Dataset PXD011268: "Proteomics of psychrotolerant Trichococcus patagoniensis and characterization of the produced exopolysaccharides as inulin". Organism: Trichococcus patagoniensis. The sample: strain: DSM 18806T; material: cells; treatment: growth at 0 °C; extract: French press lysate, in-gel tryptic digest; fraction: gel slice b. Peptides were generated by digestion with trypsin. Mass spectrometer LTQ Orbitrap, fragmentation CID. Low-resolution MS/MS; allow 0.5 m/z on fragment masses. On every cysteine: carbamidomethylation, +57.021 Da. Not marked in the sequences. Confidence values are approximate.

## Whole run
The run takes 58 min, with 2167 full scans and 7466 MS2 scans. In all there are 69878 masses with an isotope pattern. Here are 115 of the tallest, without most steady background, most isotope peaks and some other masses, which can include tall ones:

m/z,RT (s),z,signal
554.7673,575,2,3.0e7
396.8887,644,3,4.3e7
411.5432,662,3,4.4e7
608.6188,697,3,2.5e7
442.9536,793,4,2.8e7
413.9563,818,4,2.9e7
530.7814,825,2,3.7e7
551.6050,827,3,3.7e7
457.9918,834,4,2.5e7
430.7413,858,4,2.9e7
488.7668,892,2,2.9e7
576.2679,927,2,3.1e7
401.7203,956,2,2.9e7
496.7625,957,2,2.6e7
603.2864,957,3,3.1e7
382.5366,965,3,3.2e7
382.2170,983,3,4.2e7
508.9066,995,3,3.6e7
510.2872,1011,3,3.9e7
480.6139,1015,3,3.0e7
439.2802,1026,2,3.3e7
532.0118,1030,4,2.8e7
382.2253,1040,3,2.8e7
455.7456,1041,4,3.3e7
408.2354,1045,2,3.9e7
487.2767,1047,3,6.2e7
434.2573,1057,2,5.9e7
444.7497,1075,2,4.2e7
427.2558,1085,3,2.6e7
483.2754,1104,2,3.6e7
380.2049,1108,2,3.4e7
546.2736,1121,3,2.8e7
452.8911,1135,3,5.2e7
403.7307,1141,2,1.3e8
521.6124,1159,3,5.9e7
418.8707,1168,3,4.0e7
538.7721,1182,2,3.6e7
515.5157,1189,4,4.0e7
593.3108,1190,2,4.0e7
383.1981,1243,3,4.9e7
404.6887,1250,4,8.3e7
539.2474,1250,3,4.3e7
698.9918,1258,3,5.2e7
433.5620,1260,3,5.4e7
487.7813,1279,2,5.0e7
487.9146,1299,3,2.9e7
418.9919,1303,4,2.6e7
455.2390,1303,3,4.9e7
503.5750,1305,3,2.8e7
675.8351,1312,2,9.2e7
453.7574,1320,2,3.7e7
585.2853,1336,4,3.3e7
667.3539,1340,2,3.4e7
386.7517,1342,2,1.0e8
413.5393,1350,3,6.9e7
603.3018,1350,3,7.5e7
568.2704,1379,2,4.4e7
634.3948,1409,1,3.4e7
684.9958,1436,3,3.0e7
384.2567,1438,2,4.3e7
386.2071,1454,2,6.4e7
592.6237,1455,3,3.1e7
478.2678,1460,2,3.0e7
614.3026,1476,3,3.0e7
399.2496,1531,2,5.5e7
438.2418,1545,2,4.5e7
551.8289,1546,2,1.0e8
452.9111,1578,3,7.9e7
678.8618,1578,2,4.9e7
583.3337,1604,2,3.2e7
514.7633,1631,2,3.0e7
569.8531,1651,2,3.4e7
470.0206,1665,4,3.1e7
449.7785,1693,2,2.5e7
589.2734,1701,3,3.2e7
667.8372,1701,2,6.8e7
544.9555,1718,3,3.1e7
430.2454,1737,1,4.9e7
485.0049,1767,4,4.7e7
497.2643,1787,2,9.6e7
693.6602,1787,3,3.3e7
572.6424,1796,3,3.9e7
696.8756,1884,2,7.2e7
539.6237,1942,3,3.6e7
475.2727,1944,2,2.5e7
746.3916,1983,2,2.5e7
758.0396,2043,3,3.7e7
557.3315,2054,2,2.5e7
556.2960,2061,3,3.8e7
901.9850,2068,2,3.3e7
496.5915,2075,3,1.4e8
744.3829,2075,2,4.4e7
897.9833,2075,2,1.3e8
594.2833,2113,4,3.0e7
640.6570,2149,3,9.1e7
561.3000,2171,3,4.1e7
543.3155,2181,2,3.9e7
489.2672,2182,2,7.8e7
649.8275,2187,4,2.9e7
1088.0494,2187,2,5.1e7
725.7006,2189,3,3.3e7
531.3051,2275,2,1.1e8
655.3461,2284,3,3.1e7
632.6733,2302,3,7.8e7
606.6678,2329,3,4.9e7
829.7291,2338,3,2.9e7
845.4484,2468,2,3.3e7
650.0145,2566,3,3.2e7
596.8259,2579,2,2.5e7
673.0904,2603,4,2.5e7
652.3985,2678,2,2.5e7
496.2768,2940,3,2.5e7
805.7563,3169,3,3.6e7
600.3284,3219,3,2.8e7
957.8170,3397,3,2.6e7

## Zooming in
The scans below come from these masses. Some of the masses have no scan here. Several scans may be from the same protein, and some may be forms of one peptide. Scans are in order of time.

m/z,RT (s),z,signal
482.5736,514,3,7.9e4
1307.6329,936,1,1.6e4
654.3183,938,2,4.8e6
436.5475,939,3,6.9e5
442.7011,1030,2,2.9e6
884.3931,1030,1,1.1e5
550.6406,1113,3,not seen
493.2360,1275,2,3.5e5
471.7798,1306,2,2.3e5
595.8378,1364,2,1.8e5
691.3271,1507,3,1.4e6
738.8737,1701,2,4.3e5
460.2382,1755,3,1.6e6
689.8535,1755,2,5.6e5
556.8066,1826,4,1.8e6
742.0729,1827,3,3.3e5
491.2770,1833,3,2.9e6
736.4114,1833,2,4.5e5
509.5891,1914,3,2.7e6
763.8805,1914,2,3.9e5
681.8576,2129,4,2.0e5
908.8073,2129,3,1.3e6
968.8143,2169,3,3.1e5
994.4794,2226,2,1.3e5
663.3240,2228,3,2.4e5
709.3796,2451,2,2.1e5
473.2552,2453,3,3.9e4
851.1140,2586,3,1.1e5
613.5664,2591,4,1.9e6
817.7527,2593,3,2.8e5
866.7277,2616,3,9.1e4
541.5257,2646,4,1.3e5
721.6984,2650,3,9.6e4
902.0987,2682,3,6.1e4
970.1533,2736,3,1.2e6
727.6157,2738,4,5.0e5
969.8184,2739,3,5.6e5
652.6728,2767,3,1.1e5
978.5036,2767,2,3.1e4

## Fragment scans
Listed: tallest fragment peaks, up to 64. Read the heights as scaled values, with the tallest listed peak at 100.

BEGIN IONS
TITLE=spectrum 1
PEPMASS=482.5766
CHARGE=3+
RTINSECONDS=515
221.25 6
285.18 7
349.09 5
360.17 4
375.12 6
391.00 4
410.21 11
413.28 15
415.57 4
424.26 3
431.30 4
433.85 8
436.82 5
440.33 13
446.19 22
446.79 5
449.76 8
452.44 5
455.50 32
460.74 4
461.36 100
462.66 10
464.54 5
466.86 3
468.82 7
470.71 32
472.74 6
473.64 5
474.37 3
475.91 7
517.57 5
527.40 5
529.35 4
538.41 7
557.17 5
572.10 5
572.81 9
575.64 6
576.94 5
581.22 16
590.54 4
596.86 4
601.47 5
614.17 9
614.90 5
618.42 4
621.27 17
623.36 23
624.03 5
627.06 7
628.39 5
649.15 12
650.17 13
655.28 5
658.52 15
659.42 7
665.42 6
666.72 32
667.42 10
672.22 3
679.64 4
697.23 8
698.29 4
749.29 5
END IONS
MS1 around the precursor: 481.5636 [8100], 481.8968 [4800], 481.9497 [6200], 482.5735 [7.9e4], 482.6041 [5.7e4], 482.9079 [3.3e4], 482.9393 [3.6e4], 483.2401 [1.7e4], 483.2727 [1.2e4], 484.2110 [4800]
Proposed peptides:
* M(ox)HQFHKVEM(ox)VK: 99%
Assigned peaks:
621.27: y5
581.22: y9 2+
285.18: b2
697.23: b5
462.66: b7 2+
413.28: b3 or b6 2+
650.17: y10 2+ or b10 2+
698.29: b5 iso1

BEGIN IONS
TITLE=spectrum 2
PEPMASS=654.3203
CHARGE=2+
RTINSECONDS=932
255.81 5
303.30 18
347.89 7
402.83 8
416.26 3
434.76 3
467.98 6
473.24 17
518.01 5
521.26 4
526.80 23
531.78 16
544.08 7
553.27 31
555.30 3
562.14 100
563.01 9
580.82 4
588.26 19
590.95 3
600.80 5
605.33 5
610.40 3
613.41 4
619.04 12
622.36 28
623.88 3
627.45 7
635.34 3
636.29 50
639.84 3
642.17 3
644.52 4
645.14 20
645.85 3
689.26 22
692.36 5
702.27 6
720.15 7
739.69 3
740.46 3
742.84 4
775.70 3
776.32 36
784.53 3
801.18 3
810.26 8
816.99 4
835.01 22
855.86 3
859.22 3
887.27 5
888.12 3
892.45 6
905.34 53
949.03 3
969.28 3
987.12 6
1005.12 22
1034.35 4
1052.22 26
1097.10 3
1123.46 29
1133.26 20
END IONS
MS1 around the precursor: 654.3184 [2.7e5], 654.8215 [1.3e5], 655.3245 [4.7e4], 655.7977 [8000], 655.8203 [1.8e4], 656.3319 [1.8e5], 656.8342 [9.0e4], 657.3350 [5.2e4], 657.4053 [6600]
Proposed peptides:
* AIAM(ox)ESTDGLQR: 99%
Assigned peaks:
303.30: y2
416.26: y3
473.24: y4
588.26: y5
689.26: y6
776.32: y7
905.34: y8
1052.22: y9
526.80: y9 2+
1123.46: y10
562.14: y10 2+
619.04: b6
720.15: b7
835.01: b8
1005.12: b10
1133.26: b11
887.27: y8-H2O
1034.35: y9-H2O
553.27: y10-H2O 2+
702.27: b7-H2O
645.14: parent-H2O 2+
888.12: y8-H2O iso1

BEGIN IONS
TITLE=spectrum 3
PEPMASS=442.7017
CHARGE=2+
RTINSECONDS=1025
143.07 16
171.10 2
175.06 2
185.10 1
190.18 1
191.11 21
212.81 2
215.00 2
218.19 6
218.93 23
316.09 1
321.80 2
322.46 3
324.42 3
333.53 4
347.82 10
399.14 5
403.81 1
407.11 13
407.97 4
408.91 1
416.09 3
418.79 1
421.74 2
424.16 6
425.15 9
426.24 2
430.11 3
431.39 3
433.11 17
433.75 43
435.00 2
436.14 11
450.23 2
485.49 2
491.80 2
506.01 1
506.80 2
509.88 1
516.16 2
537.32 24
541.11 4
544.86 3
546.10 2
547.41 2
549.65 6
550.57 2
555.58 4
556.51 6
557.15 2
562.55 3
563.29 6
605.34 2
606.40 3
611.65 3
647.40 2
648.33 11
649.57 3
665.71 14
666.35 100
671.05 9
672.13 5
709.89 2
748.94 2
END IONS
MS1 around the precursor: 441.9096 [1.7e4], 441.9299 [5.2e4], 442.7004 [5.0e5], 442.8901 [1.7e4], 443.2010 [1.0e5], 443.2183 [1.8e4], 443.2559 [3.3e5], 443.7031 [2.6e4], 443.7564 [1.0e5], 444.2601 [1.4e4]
Proposed peptides:
* SMETNFR: 99%
Assigned peaks:
436.14: y3
537.32: y4
666.35: y5
399.14: y6 2+
218.93: b2
347.82: b3
563.29: b5
648.33: y5-H2O
191.11: a2
433.75: parent-H2O 2+

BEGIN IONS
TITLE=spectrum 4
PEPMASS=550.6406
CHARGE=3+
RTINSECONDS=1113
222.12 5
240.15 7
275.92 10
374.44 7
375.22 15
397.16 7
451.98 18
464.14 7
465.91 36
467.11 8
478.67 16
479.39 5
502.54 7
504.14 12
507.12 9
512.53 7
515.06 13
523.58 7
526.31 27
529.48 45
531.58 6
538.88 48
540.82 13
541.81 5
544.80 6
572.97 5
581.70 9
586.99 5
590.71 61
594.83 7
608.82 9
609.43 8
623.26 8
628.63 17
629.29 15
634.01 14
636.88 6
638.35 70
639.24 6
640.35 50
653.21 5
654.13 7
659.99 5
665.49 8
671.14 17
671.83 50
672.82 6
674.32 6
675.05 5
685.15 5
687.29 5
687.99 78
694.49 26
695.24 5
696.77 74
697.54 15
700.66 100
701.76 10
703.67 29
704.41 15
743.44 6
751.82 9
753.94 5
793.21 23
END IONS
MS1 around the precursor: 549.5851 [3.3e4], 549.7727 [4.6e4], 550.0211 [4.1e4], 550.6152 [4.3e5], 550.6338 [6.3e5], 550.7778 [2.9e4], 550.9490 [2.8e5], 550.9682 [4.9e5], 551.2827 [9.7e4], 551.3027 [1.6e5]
Proposed peptides:
* EKLVETENLKQYR: 55%
Assigned peaks:
526.31: y8 2+
590.71: y9 2+
640.35: y10 2+
696.77: y11 2+
240.15: b2-H2O

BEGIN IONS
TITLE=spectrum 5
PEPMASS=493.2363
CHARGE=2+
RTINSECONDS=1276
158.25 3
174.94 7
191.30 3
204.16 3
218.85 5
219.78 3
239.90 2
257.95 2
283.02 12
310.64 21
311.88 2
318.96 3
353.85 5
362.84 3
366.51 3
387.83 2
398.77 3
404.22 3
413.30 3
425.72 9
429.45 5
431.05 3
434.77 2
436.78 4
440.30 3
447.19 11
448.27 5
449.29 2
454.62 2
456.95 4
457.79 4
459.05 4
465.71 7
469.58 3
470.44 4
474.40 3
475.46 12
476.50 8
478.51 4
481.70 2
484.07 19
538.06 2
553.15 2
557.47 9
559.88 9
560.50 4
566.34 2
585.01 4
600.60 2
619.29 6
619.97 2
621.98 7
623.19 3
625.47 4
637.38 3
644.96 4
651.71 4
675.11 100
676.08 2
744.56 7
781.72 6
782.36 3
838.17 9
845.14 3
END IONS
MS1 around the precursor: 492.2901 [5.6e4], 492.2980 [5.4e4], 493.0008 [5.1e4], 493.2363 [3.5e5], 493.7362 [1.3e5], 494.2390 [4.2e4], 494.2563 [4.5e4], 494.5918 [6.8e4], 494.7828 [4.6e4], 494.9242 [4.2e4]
Proposed peptides:
* FYDIQDGK: 99%
Assigned peaks:
318.96: y3
447.19: y4
559.88: y5
675.11: y6
838.17: y7
425.72: b3
283.02: a2
484.07: parent-H2O 2+
676.08: y6 iso1

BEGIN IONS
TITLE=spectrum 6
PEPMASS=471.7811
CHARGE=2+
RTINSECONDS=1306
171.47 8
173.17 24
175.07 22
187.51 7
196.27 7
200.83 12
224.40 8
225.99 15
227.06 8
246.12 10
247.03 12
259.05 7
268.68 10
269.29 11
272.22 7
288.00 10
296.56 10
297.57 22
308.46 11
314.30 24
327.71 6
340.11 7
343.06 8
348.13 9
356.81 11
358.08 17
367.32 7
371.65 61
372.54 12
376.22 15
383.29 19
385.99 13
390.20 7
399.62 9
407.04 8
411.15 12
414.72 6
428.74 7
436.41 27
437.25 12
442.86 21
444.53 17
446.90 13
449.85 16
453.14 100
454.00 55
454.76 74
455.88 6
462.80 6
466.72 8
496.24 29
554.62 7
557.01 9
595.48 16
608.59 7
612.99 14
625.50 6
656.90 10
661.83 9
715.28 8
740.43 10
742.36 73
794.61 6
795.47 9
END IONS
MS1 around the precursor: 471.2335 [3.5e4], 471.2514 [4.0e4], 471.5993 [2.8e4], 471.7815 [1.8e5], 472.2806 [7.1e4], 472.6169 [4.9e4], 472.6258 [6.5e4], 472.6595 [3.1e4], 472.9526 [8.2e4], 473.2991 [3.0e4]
Proposed peptides:
* TVFVIAHR: 98%
Assigned peaks:
175.07: y1
383.29: y3
496.24: y4
595.48: y5
742.36: y6
371.65: y6 2+
348.13: b3
173.17: a2
462.80: parent-H2O 2+

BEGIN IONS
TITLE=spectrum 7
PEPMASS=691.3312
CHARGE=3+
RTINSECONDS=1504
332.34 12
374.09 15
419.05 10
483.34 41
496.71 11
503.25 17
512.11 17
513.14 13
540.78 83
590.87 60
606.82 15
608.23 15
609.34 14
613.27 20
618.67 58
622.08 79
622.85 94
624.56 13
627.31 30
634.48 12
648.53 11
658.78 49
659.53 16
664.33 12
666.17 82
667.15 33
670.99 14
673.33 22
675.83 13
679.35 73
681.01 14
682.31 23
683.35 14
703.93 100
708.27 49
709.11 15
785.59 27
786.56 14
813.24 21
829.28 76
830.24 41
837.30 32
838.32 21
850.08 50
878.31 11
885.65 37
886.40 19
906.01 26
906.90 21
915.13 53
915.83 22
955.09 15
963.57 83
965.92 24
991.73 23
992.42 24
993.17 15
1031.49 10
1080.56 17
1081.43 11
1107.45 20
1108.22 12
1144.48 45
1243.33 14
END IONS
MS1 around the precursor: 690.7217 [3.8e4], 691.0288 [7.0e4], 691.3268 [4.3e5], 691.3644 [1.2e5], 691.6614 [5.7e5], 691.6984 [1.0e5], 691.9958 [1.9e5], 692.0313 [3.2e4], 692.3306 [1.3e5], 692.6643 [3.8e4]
Proposed peptides:
* RPEEPVEQDYYYEGGIK: 99%
Assigned peaks:
374.09: y4
503.25: y5
666.17: y6
829.28: y7
992.42: y8
496.71: y8 2+
1107.45: y9
618.67: y10 2+
512.11: b4
708.27: b6
837.30: b7
419.05: b7 2+
483.34: b8 2+
540.78: b9 2+
1243.33: b10
622.08: b10 2+
703.93: b11 2+
785.59: b12 2+
850.08: b13 2+
878.31: b14 2+
963.57: b16 2+
613.27: b10-H2O 2+
667.15: y6 iso1
709.11: b6 iso1
830.24: y7 iso1
838.32: b7 iso1

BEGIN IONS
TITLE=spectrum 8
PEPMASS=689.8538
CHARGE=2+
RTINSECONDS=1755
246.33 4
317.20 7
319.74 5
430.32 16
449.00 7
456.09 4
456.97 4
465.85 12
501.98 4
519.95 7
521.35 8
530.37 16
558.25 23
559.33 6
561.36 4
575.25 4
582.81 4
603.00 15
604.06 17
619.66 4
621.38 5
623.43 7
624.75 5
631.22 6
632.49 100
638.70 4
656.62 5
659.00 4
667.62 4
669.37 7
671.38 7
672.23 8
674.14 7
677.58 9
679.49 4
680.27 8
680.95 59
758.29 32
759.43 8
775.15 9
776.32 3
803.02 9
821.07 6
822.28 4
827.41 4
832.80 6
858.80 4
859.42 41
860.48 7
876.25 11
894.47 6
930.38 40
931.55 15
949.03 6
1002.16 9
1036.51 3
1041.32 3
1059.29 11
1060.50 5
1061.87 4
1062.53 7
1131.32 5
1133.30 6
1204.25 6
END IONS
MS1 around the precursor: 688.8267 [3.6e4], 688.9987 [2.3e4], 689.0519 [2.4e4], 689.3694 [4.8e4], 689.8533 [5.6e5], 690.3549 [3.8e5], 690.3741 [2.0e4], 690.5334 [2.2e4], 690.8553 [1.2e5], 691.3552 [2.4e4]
Proposed peptides:
* DGFEATAEKLAAR: 99%
Assigned peaks:
317.20: y3
558.25: y5
758.29: y7
859.42: y8
930.38: y9
465.85: y9 2+
1059.29: y10
530.37: y10 2+
632.49: y12 2+
449.00: b4
519.95: b5
821.07: b8
1133.30: b11
521.35: y10-H2O 2+
501.98: b5-H2O
674.14: b7-H2O
430.32: y8 2+ or y4
604.06: y11 2+ or b6-NH3
680.95: parent-H2O 2+
559.33: y5 iso1
759.43: y7 iso1
860.48: y8 iso1
931.55: y9 iso1

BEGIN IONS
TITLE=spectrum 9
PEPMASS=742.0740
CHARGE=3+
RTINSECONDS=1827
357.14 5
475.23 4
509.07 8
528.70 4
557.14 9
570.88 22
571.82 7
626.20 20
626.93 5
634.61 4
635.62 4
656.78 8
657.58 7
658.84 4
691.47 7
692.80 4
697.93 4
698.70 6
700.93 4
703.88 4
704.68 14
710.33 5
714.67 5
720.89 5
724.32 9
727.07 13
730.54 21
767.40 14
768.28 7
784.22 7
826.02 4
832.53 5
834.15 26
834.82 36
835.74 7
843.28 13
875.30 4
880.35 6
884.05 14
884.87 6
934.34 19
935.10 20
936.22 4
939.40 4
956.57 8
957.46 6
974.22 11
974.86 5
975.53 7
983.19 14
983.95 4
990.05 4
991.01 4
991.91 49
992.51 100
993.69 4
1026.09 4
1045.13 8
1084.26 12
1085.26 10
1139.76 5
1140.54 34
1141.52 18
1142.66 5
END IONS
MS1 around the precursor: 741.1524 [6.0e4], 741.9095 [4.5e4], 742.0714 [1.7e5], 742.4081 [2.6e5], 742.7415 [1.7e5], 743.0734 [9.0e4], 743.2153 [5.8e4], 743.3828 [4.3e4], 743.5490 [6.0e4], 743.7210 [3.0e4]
Proposed peptides:
* LKDTVTNAIQPYLYEKTAR: 99%
Assigned peaks:
475.23: y4
767.40: y6
880.35: y7
1140.54: y9
570.88: y9 2+
691.47: y11 2+
727.07: y12 2+
834.82: y14 2+
884.05: y15 2+
934.34: y16 2+
991.91: y17 2+
704.68: y18 3+
357.14: b3
557.14: b5
843.28: b8
956.57: b9
1084.26: b10
990.05: b17 2+
768.28: y6 iso1
957.46: b9 iso1
1085.26: b10 iso1
1141.52: y9 iso1

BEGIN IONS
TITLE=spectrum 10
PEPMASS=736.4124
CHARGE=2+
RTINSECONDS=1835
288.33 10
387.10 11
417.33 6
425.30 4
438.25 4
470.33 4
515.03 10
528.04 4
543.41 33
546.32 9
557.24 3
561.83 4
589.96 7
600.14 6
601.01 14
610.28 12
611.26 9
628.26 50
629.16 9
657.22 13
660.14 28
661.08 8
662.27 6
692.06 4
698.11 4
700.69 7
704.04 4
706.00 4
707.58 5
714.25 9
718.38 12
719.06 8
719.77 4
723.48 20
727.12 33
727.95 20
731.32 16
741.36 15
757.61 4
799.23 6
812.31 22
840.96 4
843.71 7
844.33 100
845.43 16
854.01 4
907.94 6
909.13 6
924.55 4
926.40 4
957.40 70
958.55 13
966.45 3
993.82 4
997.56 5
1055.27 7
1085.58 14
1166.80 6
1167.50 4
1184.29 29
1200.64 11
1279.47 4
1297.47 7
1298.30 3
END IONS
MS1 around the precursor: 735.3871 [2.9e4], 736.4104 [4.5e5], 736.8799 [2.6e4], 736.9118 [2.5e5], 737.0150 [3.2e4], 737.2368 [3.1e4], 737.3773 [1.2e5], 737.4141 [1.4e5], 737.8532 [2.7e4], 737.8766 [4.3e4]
Proposed peptides:
* ASIDKILANEEIR: 99%
Assigned peaks:
546.32: y4
660.14: y5
731.32: y6
844.33: y7
957.40: y8
1085.58: y9
543.41: y9 2+
1200.64: y10
601.01: y10 2+
657.22: y11 2+
387.10: b4
628.26: b6
741.36: b7
812.31: b8
926.40: b9
1297.47: b12
714.25: y6-NH3
610.28: b6-H2O
723.48: b7-H2O
1167.50: b11-NH3
727.12: parent-H2O 2+
629.16: b6 iso1
661.08: y5 iso1
845.43: y7 iso1
958.55: y8 iso1
1298.30: b12 iso1

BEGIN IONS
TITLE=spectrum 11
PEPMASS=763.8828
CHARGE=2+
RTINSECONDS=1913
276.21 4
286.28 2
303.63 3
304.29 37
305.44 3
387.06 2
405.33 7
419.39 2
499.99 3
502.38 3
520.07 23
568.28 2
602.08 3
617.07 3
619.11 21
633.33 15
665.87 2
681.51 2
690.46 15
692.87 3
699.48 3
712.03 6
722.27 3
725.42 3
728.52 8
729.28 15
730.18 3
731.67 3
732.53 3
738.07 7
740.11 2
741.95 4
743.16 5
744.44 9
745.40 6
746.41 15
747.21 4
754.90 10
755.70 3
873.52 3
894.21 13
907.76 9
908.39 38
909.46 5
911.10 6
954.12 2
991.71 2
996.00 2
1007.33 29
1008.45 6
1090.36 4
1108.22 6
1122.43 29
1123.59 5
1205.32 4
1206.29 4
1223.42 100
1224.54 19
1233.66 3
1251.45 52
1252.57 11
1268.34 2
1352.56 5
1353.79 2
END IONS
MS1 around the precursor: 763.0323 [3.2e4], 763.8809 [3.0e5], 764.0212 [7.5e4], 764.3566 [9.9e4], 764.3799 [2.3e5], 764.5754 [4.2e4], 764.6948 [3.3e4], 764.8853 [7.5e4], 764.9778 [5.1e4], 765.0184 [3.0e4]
Proposed peptides:
* FKEDVFQLTDER: 99%
Assigned peaks:
633.33: y5
908.39: y7
1122.43: y9
1251.45: y10
690.46: y11 2+
619.11: b5
894.21: b7
1223.42: b10
1352.56: b11
743.16: y6-H2O
387.06: b3-H2O
602.08: b5-NH3
1090.36: b9-H2O
1205.32: b10-H2O
520.07: y4 or b4
1007.33: y8 or b8
754.90: parent-H2O 2+
909.46: y7 iso1
1123.59: y9 iso1
1224.54: b10 iso1
1252.57: y10 iso1

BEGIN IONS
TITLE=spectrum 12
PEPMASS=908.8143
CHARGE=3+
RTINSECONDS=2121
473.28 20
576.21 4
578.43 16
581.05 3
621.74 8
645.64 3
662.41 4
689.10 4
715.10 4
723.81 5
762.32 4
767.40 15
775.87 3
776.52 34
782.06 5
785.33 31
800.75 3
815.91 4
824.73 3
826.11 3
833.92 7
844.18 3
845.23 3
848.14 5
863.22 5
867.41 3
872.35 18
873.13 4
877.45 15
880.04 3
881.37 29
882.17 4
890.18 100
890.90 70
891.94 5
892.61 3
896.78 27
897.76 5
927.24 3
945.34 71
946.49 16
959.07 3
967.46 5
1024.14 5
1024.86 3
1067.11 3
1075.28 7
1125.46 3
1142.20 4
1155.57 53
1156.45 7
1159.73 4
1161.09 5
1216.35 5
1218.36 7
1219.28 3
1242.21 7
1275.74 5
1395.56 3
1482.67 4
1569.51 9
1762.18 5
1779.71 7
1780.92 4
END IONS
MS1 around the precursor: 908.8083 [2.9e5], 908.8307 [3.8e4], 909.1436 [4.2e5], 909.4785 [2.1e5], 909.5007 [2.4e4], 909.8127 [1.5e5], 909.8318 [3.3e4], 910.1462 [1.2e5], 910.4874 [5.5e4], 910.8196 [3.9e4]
Proposed peptides:
* QISIHPGDTVIFSSSPIPGNTTSVNR: 99%
Assigned peaks:
576.21: y5
945.34: y9
473.28: y9 2+
1155.57: y11
578.43: y11 2+
621.74: y12 2+
1395.56: b13
1482.67: b14
1569.51: b15
785.33: b15 2+
833.92: b16 2+
1779.71: b17
890.18: b17 2+
967.46: b19 2+
1125.46: b22 2+
1218.36: b24 2+
1275.74: b25 2+
927.24: y9-H2O
776.52: b15-H2O 2+
881.37: b17-H2O 2+
946.49: y9 iso1
1156.45: y11 iso1

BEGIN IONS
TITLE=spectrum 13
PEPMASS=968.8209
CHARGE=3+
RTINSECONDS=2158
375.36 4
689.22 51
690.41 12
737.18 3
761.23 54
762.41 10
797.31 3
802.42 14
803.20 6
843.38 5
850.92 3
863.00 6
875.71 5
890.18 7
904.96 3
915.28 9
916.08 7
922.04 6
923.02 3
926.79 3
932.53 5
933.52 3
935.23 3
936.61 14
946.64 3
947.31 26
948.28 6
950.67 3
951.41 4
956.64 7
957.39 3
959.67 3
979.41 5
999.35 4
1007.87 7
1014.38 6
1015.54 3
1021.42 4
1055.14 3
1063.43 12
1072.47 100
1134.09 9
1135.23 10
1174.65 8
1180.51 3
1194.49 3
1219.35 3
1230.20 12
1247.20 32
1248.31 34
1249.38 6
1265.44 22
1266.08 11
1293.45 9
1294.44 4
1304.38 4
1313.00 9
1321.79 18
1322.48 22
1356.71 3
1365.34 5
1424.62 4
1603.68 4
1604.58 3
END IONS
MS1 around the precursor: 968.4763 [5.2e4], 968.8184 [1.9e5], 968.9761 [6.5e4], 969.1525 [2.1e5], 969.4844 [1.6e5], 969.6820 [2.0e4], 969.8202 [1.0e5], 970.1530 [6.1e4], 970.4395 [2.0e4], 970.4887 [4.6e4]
Proposed peptides:
* ELNSLPADKVLIMCTGSQGEPM(ox)AALSR: 99%
Assigned peaks:
761.23: y7
890.18: y8
947.31: y9
1219.35: y12
689.22: y19 3+
1174.65: y22 2+
1180.51: b11
1293.45: b12
1424.62: b13
843.38: b15 2+
915.28: b17 2+
979.41: b18 2+
1007.87: b19 2+
1072.47: b20 2+
1194.49: b22 2+
1230.20: b23 2+
1321.79: b25 2+
951.41: b9-NH3
1063.43: b20-H2O 2+
1313.00: b25-H2O 2+
762.41: y7 iso1
948.28: y9 iso1
1294.44: b12 iso1

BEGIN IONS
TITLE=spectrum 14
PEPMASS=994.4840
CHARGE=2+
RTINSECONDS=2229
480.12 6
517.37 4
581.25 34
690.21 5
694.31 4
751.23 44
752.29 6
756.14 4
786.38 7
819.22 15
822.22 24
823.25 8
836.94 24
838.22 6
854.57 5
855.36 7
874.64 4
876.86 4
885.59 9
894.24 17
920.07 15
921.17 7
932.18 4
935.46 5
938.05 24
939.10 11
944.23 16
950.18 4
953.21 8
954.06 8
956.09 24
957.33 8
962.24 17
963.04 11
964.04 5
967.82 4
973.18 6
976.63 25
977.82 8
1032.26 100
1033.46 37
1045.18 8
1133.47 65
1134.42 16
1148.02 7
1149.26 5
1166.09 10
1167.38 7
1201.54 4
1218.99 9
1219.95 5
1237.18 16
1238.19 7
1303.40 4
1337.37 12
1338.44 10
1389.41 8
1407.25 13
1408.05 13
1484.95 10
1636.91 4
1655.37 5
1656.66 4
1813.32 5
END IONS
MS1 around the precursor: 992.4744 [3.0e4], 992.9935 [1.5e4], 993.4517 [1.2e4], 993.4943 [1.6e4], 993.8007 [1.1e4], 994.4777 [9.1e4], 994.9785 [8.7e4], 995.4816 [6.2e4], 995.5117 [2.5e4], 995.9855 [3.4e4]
Proposed peptides:
* SIDTSM(ox)GFTPLAGITM(ox)GTR: 99%
Assigned peaks:
480.12: y4
581.25: y5
694.31: y6
751.23: y7
822.22: y8
935.46: y9
1032.26: y10
1133.47: y11
1337.37: y13
786.38: y15 2+
894.24: y17 2+
855.36: b8
956.09: b9
1166.09: b11
1237.18: b12
1407.25: b14
690.21: b7-H2O
938.05: b9-H2O
1389.41: b14-H2O
836.94: y16 2+ or b8-H2O
752.29: y7 iso1
823.25: y8 iso1
939.10: b9-H2O iso1
1033.46: y10 iso1
1134.42: y11 iso1
1238.19: b12 iso1
1338.44: y13 iso1
1408.05: b14 iso1

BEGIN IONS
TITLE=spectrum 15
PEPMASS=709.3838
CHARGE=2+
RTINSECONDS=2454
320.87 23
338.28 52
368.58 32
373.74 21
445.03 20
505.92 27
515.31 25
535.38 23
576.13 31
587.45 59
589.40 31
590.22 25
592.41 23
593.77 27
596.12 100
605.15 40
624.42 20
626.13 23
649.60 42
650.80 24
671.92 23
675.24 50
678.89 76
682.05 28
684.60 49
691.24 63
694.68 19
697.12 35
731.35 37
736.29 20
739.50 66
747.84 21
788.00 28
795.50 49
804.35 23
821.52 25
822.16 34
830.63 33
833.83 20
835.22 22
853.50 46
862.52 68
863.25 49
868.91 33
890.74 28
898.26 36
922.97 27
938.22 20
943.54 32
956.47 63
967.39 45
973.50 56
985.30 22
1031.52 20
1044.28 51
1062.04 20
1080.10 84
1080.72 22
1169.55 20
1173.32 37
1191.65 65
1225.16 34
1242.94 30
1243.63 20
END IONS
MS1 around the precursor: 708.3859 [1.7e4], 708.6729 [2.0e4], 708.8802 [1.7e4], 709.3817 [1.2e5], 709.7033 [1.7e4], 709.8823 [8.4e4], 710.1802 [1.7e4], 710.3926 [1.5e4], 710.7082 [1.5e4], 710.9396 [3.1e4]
Proposed peptides:
* IIFASFSSNIYR: 99%
Assigned peaks:
338.28: y2
739.50: y6
973.50: y8
1044.28: y9
1191.65: y10
853.50: b8
967.39: b9
1080.72: b10
1243.63: b11

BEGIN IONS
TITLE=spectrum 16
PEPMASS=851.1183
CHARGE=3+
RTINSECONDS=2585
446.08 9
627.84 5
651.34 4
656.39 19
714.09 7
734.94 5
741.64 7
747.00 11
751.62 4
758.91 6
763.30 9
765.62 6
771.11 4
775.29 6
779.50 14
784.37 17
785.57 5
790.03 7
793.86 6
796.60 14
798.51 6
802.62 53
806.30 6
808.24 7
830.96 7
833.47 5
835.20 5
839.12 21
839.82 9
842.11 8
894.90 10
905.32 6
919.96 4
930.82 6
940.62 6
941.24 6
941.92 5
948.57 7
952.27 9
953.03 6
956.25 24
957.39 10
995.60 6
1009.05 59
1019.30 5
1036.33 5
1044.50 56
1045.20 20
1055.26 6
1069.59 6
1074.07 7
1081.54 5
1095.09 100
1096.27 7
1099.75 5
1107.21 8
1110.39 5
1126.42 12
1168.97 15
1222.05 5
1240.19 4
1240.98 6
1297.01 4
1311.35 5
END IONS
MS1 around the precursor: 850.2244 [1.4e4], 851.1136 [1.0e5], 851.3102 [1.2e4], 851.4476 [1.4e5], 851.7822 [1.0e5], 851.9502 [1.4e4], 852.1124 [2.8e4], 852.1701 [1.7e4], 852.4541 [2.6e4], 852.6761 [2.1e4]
Proposed peptides:
* AGSFTANDVYVDGKGIGDIGNIVLR: 99%
Assigned peaks:
784.37: y7
956.25: y9
1069.59: y10
1126.42: y11
627.84: y12 2+
656.39: y13 2+
763.30: y15 2+
894.90: y17 2+
952.27: y18 2+
1009.05: y19 2+
1044.50: y20 2+
1095.09: y21 2+
1168.97: y22 2+
779.50: y22 3+
741.64: b15 2+
446.08: b5-H2O
747.00: b8-NH3
1107.21: b11-H2O
802.62: y23-H2O 3+ or y23-NH3 3+
785.57: y7 iso1
957.39: y9 iso1

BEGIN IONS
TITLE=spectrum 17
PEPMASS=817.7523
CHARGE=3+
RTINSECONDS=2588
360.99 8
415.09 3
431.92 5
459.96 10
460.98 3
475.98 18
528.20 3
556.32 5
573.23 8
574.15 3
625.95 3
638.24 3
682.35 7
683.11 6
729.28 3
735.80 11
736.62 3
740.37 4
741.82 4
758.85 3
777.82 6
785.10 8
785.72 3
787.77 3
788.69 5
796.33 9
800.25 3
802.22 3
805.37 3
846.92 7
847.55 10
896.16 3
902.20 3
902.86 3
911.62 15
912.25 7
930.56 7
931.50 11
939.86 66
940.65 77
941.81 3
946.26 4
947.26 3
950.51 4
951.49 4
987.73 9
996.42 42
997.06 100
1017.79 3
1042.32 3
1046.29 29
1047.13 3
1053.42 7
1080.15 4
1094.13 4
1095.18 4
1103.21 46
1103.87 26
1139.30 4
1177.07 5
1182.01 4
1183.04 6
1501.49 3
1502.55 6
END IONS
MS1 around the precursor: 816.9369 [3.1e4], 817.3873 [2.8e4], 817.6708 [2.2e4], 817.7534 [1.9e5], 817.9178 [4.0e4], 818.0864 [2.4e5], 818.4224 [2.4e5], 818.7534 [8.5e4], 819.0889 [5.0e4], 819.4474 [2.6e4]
Proposed peptides:
* VFNVLGETIDLKGDMPEDFRR: 99%
Assigned peaks:
475.98: y7 2+
682.35: y11 2+
796.33: y13 2+
846.92: y14 2+
911.62: y15 2+
939.86: y16 2+
996.42: y17 2+
1046.29: y18 2+
1103.21: y19 2+
735.80: y19 3+
360.99: b3
459.96: b4
573.23: b5
1501.49: b14
802.22: y6-NH3
987.73: b18 2+ or y17-H2O 2+
460.98: b4 iso1
574.15: b5 iso1

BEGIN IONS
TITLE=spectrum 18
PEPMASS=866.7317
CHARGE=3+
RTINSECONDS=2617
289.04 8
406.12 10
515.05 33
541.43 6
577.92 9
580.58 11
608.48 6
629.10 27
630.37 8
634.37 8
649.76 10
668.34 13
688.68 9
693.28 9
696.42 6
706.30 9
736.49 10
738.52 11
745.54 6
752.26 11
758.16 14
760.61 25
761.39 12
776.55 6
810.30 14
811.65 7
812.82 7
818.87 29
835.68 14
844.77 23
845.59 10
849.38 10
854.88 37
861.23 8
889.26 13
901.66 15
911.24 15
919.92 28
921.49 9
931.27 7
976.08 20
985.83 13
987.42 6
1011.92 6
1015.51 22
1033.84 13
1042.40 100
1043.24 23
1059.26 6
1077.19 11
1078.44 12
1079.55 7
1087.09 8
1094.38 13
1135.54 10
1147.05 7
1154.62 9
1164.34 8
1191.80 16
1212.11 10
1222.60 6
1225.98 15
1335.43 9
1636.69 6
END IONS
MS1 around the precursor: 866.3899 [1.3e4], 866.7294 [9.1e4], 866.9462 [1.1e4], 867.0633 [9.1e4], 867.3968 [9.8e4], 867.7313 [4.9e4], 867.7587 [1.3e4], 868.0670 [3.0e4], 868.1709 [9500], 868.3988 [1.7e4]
Proposed peptides:
* YKGLGEMDAEQLWDTTMNPENR: 99%
Assigned peaks:
289.04: y2
515.05: y4
629.10: y5
861.23: y7
688.68: y11 2+
976.08: y16 2+
1094.38: b10
1222.60: b11
1335.43: b12
668.34: b12 2+
1636.69: b14
818.87: b14 2+
919.92: b16 2+
985.83: b17 2+
1042.40: b18 2+
1059.26: y9-H2O
630.37: b6-H2O
752.26: b13-H2O 2+
911.24: b16-NH3 2+ or b16-H2O 2+
1033.84: b18-NH3 2+ or b18-H2O 2+
1077.19: y9 or b10-NH3

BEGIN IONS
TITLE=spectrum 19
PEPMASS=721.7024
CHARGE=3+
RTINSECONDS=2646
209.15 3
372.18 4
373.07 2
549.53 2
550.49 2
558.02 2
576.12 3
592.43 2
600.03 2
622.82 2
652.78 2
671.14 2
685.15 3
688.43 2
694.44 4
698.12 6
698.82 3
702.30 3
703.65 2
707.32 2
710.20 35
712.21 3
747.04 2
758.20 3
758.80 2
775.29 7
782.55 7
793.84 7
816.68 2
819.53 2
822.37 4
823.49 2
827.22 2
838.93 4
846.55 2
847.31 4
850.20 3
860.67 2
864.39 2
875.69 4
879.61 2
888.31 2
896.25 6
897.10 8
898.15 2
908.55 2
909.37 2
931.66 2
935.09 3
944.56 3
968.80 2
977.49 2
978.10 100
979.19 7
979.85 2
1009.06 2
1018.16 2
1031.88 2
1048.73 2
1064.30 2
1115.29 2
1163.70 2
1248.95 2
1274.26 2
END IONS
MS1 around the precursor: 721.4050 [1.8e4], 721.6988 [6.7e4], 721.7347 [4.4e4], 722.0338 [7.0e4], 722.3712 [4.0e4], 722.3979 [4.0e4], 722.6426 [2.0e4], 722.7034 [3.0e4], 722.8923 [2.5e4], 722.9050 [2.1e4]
Proposed peptides:
* AHYDIAESLDILDFERGAK: 99%
Assigned peaks:
822.37: y7
782.55: y14 2+
838.93: y15 2+
978.10: y17 2+
209.15: b2
372.18: b3
1009.06: b18 2+
823.49: y7 iso1

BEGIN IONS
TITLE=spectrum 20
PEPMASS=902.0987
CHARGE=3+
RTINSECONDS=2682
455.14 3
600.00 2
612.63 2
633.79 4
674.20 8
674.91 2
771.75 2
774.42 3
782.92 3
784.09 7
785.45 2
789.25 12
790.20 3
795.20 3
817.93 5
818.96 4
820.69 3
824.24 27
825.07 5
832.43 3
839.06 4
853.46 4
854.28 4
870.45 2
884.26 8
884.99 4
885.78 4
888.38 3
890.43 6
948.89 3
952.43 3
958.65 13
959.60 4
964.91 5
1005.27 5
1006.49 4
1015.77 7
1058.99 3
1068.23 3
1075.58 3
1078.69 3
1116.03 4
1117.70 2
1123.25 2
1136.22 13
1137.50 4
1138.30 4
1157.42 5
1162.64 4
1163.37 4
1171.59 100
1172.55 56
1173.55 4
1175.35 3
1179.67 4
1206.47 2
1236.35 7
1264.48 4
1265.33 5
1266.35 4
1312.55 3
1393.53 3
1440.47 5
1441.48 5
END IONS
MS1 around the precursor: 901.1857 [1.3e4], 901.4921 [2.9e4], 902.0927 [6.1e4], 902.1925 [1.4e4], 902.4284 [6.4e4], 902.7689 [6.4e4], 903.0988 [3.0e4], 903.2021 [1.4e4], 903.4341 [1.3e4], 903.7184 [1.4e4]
Proposed peptides:
* FSKPETSYEELEKMTDDAESVLR: 99%
Assigned peaks:
674.20: y6
789.25: y7
1005.27: y9
1136.22: y10
1264.48: y11
1393.53: y12
1171.59: y20 2+
824.24: y21 3+
1440.47: b12
958.65: b16 2+
1015.77: b17 2+
1116.03: b19 2+
790.20: y7 iso1
1441.48: b12 iso1

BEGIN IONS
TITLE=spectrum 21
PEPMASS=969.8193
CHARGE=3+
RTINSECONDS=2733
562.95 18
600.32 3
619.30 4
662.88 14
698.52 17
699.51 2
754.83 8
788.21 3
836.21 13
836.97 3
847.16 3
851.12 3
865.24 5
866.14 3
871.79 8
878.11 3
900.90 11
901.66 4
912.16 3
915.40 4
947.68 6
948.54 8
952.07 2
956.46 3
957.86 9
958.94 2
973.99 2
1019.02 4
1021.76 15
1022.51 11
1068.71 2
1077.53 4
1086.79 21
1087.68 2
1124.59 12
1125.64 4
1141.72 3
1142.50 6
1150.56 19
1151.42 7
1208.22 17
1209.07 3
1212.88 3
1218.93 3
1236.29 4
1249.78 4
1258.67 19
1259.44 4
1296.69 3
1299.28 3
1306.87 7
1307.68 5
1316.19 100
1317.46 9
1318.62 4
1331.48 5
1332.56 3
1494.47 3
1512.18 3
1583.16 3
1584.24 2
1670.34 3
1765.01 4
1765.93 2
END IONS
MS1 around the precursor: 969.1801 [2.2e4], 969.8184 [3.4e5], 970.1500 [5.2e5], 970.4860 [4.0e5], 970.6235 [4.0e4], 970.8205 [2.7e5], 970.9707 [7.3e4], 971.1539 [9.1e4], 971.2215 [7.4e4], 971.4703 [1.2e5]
Proposed peptides:
* YLDTDQELEEYLASIPDSPKPSIQR: 99%
Assigned peaks:
600.32: y5
1124.59: y10
562.95: y10 2+
662.88: y12 2+
698.52: y13 2+
754.83: y14 2+
900.90: y16 2+
1021.76: y18 2+
1086.79: y19 2+
1150.56: y20 2+
1208.22: y21 2+
1258.67: y22 2+
1316.19: y23 2+
865.24: b7
836.21: b14 2+
866.14: b7 iso1
1125.64: y10 iso1

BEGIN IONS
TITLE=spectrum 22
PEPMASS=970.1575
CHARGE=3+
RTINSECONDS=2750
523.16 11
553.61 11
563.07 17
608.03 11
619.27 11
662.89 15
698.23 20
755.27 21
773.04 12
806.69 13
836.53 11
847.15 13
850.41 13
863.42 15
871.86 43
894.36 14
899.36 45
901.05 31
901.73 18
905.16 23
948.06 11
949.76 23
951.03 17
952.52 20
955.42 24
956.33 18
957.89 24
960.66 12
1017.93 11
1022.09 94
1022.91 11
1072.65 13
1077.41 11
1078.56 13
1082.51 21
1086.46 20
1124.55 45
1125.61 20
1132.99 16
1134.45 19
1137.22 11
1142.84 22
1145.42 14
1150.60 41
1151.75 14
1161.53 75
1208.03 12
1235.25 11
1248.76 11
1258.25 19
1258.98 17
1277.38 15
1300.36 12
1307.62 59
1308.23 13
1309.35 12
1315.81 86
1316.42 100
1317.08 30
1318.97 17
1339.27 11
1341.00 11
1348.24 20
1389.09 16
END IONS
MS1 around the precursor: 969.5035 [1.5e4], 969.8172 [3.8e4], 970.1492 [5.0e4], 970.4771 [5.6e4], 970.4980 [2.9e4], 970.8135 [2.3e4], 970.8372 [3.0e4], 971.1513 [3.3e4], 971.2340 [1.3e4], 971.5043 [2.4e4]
Proposed peptides:
* YLDTDQELEEYLASIPDSPKPSIQR as its M+1 isotope: 90%
Assigned peaks:
1124.55: y10
662.89: y12 2+
755.27: y14 2+
901.05: y16 2+
1022.09: y18 2+
1086.46: y19 2+
1150.60: y20 2+
1208.03: y21 2+
1258.98: y22 2+
1316.42: y23 2+
1125.61: y10 iso1

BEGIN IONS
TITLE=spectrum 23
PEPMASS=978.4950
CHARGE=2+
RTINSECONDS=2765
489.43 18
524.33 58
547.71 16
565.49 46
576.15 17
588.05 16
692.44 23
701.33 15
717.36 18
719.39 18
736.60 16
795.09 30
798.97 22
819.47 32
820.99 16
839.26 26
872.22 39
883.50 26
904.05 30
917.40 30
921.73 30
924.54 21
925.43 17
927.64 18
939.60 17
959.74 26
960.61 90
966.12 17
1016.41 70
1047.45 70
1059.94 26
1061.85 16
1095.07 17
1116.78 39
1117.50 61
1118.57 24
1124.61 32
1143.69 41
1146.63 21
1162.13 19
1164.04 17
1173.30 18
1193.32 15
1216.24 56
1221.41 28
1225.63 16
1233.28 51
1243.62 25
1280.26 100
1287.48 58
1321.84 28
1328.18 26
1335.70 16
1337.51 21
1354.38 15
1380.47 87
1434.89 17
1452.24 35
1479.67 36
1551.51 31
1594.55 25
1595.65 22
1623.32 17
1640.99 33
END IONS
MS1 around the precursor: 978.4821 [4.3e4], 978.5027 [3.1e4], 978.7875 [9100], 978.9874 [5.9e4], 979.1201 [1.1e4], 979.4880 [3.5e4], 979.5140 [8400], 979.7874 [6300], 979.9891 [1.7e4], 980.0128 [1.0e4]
Proposed peptides:
* SIDTSMGFTPLAGITMGTR: 98%
Assigned peaks:
565.49: y5
1016.41: y10
1117.50: y11
1321.84: y13
1640.99: y16
820.99: y16 2+
692.44: b7
839.26: b8
1221.41: b12
717.36: y7-H2O
1118.57: y11 iso1

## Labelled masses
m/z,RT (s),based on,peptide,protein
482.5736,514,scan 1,M(ox)HQFHKVEM(ox)VK,serS
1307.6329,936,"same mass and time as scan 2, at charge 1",AIAM(ox)ESTDGLQR,atpD
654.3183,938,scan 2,AIAM(ox)ESTDGLQR,atpD
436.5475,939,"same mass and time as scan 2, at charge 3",AIAM(ox)ESTDGLQR,atpD
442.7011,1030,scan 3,SMETNFR,rnj
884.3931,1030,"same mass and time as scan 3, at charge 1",SMETNFR,rnj
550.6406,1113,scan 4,EKLVETENLKQYR (uncertain),"serS, if the peptide is right"
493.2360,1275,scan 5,FYDIQDGK,ATP-binding cassette subfamily B protein (A0A2T5IPP5)
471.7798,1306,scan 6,TVFVIAHR,ATP-binding cassette subfamily B protein (A0A2T5IPP5)
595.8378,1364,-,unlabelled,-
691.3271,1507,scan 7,RPEEPVEQDYYYEGGIK,gyrB
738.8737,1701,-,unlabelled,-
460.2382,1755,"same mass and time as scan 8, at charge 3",DGFEATAEKLAAR,serS
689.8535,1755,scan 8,DGFEATAEKLAAR,serS
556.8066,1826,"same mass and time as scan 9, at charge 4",LKDTVTNAIQPYLYEKTAR,rnj
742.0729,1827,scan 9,LKDTVTNAIQPYLYEKTAR,rnj
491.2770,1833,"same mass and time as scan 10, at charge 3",ASIDKILANEEIR,gyrB
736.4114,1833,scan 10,ASIDKILANEEIR,gyrB
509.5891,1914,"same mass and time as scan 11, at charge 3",FKEDVFQLTDER,serS
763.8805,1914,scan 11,FKEDVFQLTDER,serS
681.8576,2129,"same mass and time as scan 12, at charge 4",QISIHPGDTVIFSSSPIPGNTTSVNR,rnj
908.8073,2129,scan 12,QISIHPGDTVIFSSSPIPGNTTSVNR,rnj
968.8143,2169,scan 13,ELNSLPADKVLIMCTGSQGEPM(ox)AALSR,rnj
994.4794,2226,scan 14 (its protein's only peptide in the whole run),SIDTSM(ox)GFTPLAGITM(ox)GTR,ackA (rests on one peptide)
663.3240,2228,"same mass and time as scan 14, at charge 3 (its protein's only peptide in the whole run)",SIDTSM(ox)GFTPLAGITM(ox)GTR,ackA (rests on one peptide)
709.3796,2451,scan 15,IIFASFSSNIYR,rnj
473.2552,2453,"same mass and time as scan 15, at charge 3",IIFASFSSNIYR,rnj
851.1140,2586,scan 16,AGSFTANDVYVDGKGIGDIGNIVLR,rnj
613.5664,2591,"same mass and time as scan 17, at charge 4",VFNVLGETIDLKGDMPEDFRR,atpD
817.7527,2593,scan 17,VFNVLGETIDLKGDMPEDFRR,atpD
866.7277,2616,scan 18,YKGLGEMDAEQLWDTTMNPENR,gyrB
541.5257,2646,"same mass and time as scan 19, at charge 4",AHYDIAESLDILDFERGAK,serS
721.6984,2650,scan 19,AHYDIAESLDILDFERGAK,serS
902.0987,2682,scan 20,FSKPETSYEELEKMTDDAESVLR,serS
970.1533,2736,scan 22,YLDTDQELEEYLASIPDSPKPSIQR as its M+1 isotope,gyrB
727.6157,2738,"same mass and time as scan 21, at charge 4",YLDTDQELEEYLASIPDSPKPSIQR,gyrB
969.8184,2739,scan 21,YLDTDQELEEYLASIPDSPKPSIQR,gyrB
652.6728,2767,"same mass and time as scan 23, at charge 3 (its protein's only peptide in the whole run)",SIDTSMGFTPLAGITMGTR,ackA (rests on one peptide)
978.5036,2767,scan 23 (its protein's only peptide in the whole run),SIDTSMGFTPLAGITMGTR,ackA (rests on one peptide)

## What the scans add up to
- Scans 1, 8, 11, 19 and 20: 5 peptides of Serine--tRNA ligase (serS, A0A2T5IIC9). These scans cover residues 9-21, 139-157, 214-225 and 279-312 of its 433 residues. Scan 4 may belong here too.
- Scans 2 and 17: 2 peptides of ATP synthase subunit beta (atpD, A0A2T5IN88). These scans cover residues 63-74 and 97-117 of its 477 residues.
- Scans 3, 9, 12, 13, 15 and 16: 6 peptides of Ribonuclease J (rnj, A0A2T5IRA8). These scans cover residues 228-239, 260-266, 286-312, 320-345, 434-458 and 529-547 of its 558 residues.
- Scans 5 and 6: 2 peptides of ATP-binding cassette subfamily B protein (C8U37_103190, A0A2T5IPP5). These scans cover residues 438-445 and 576-583 of its 628 residues.
- Scans 7, 10, 18, 21 and 22: 4 peptides of DNA gyrase subunit B (gyrB, A0A2T5IIJ3). These scans cover residues 218-234, 467-479 and 555-601 of its 645 residues.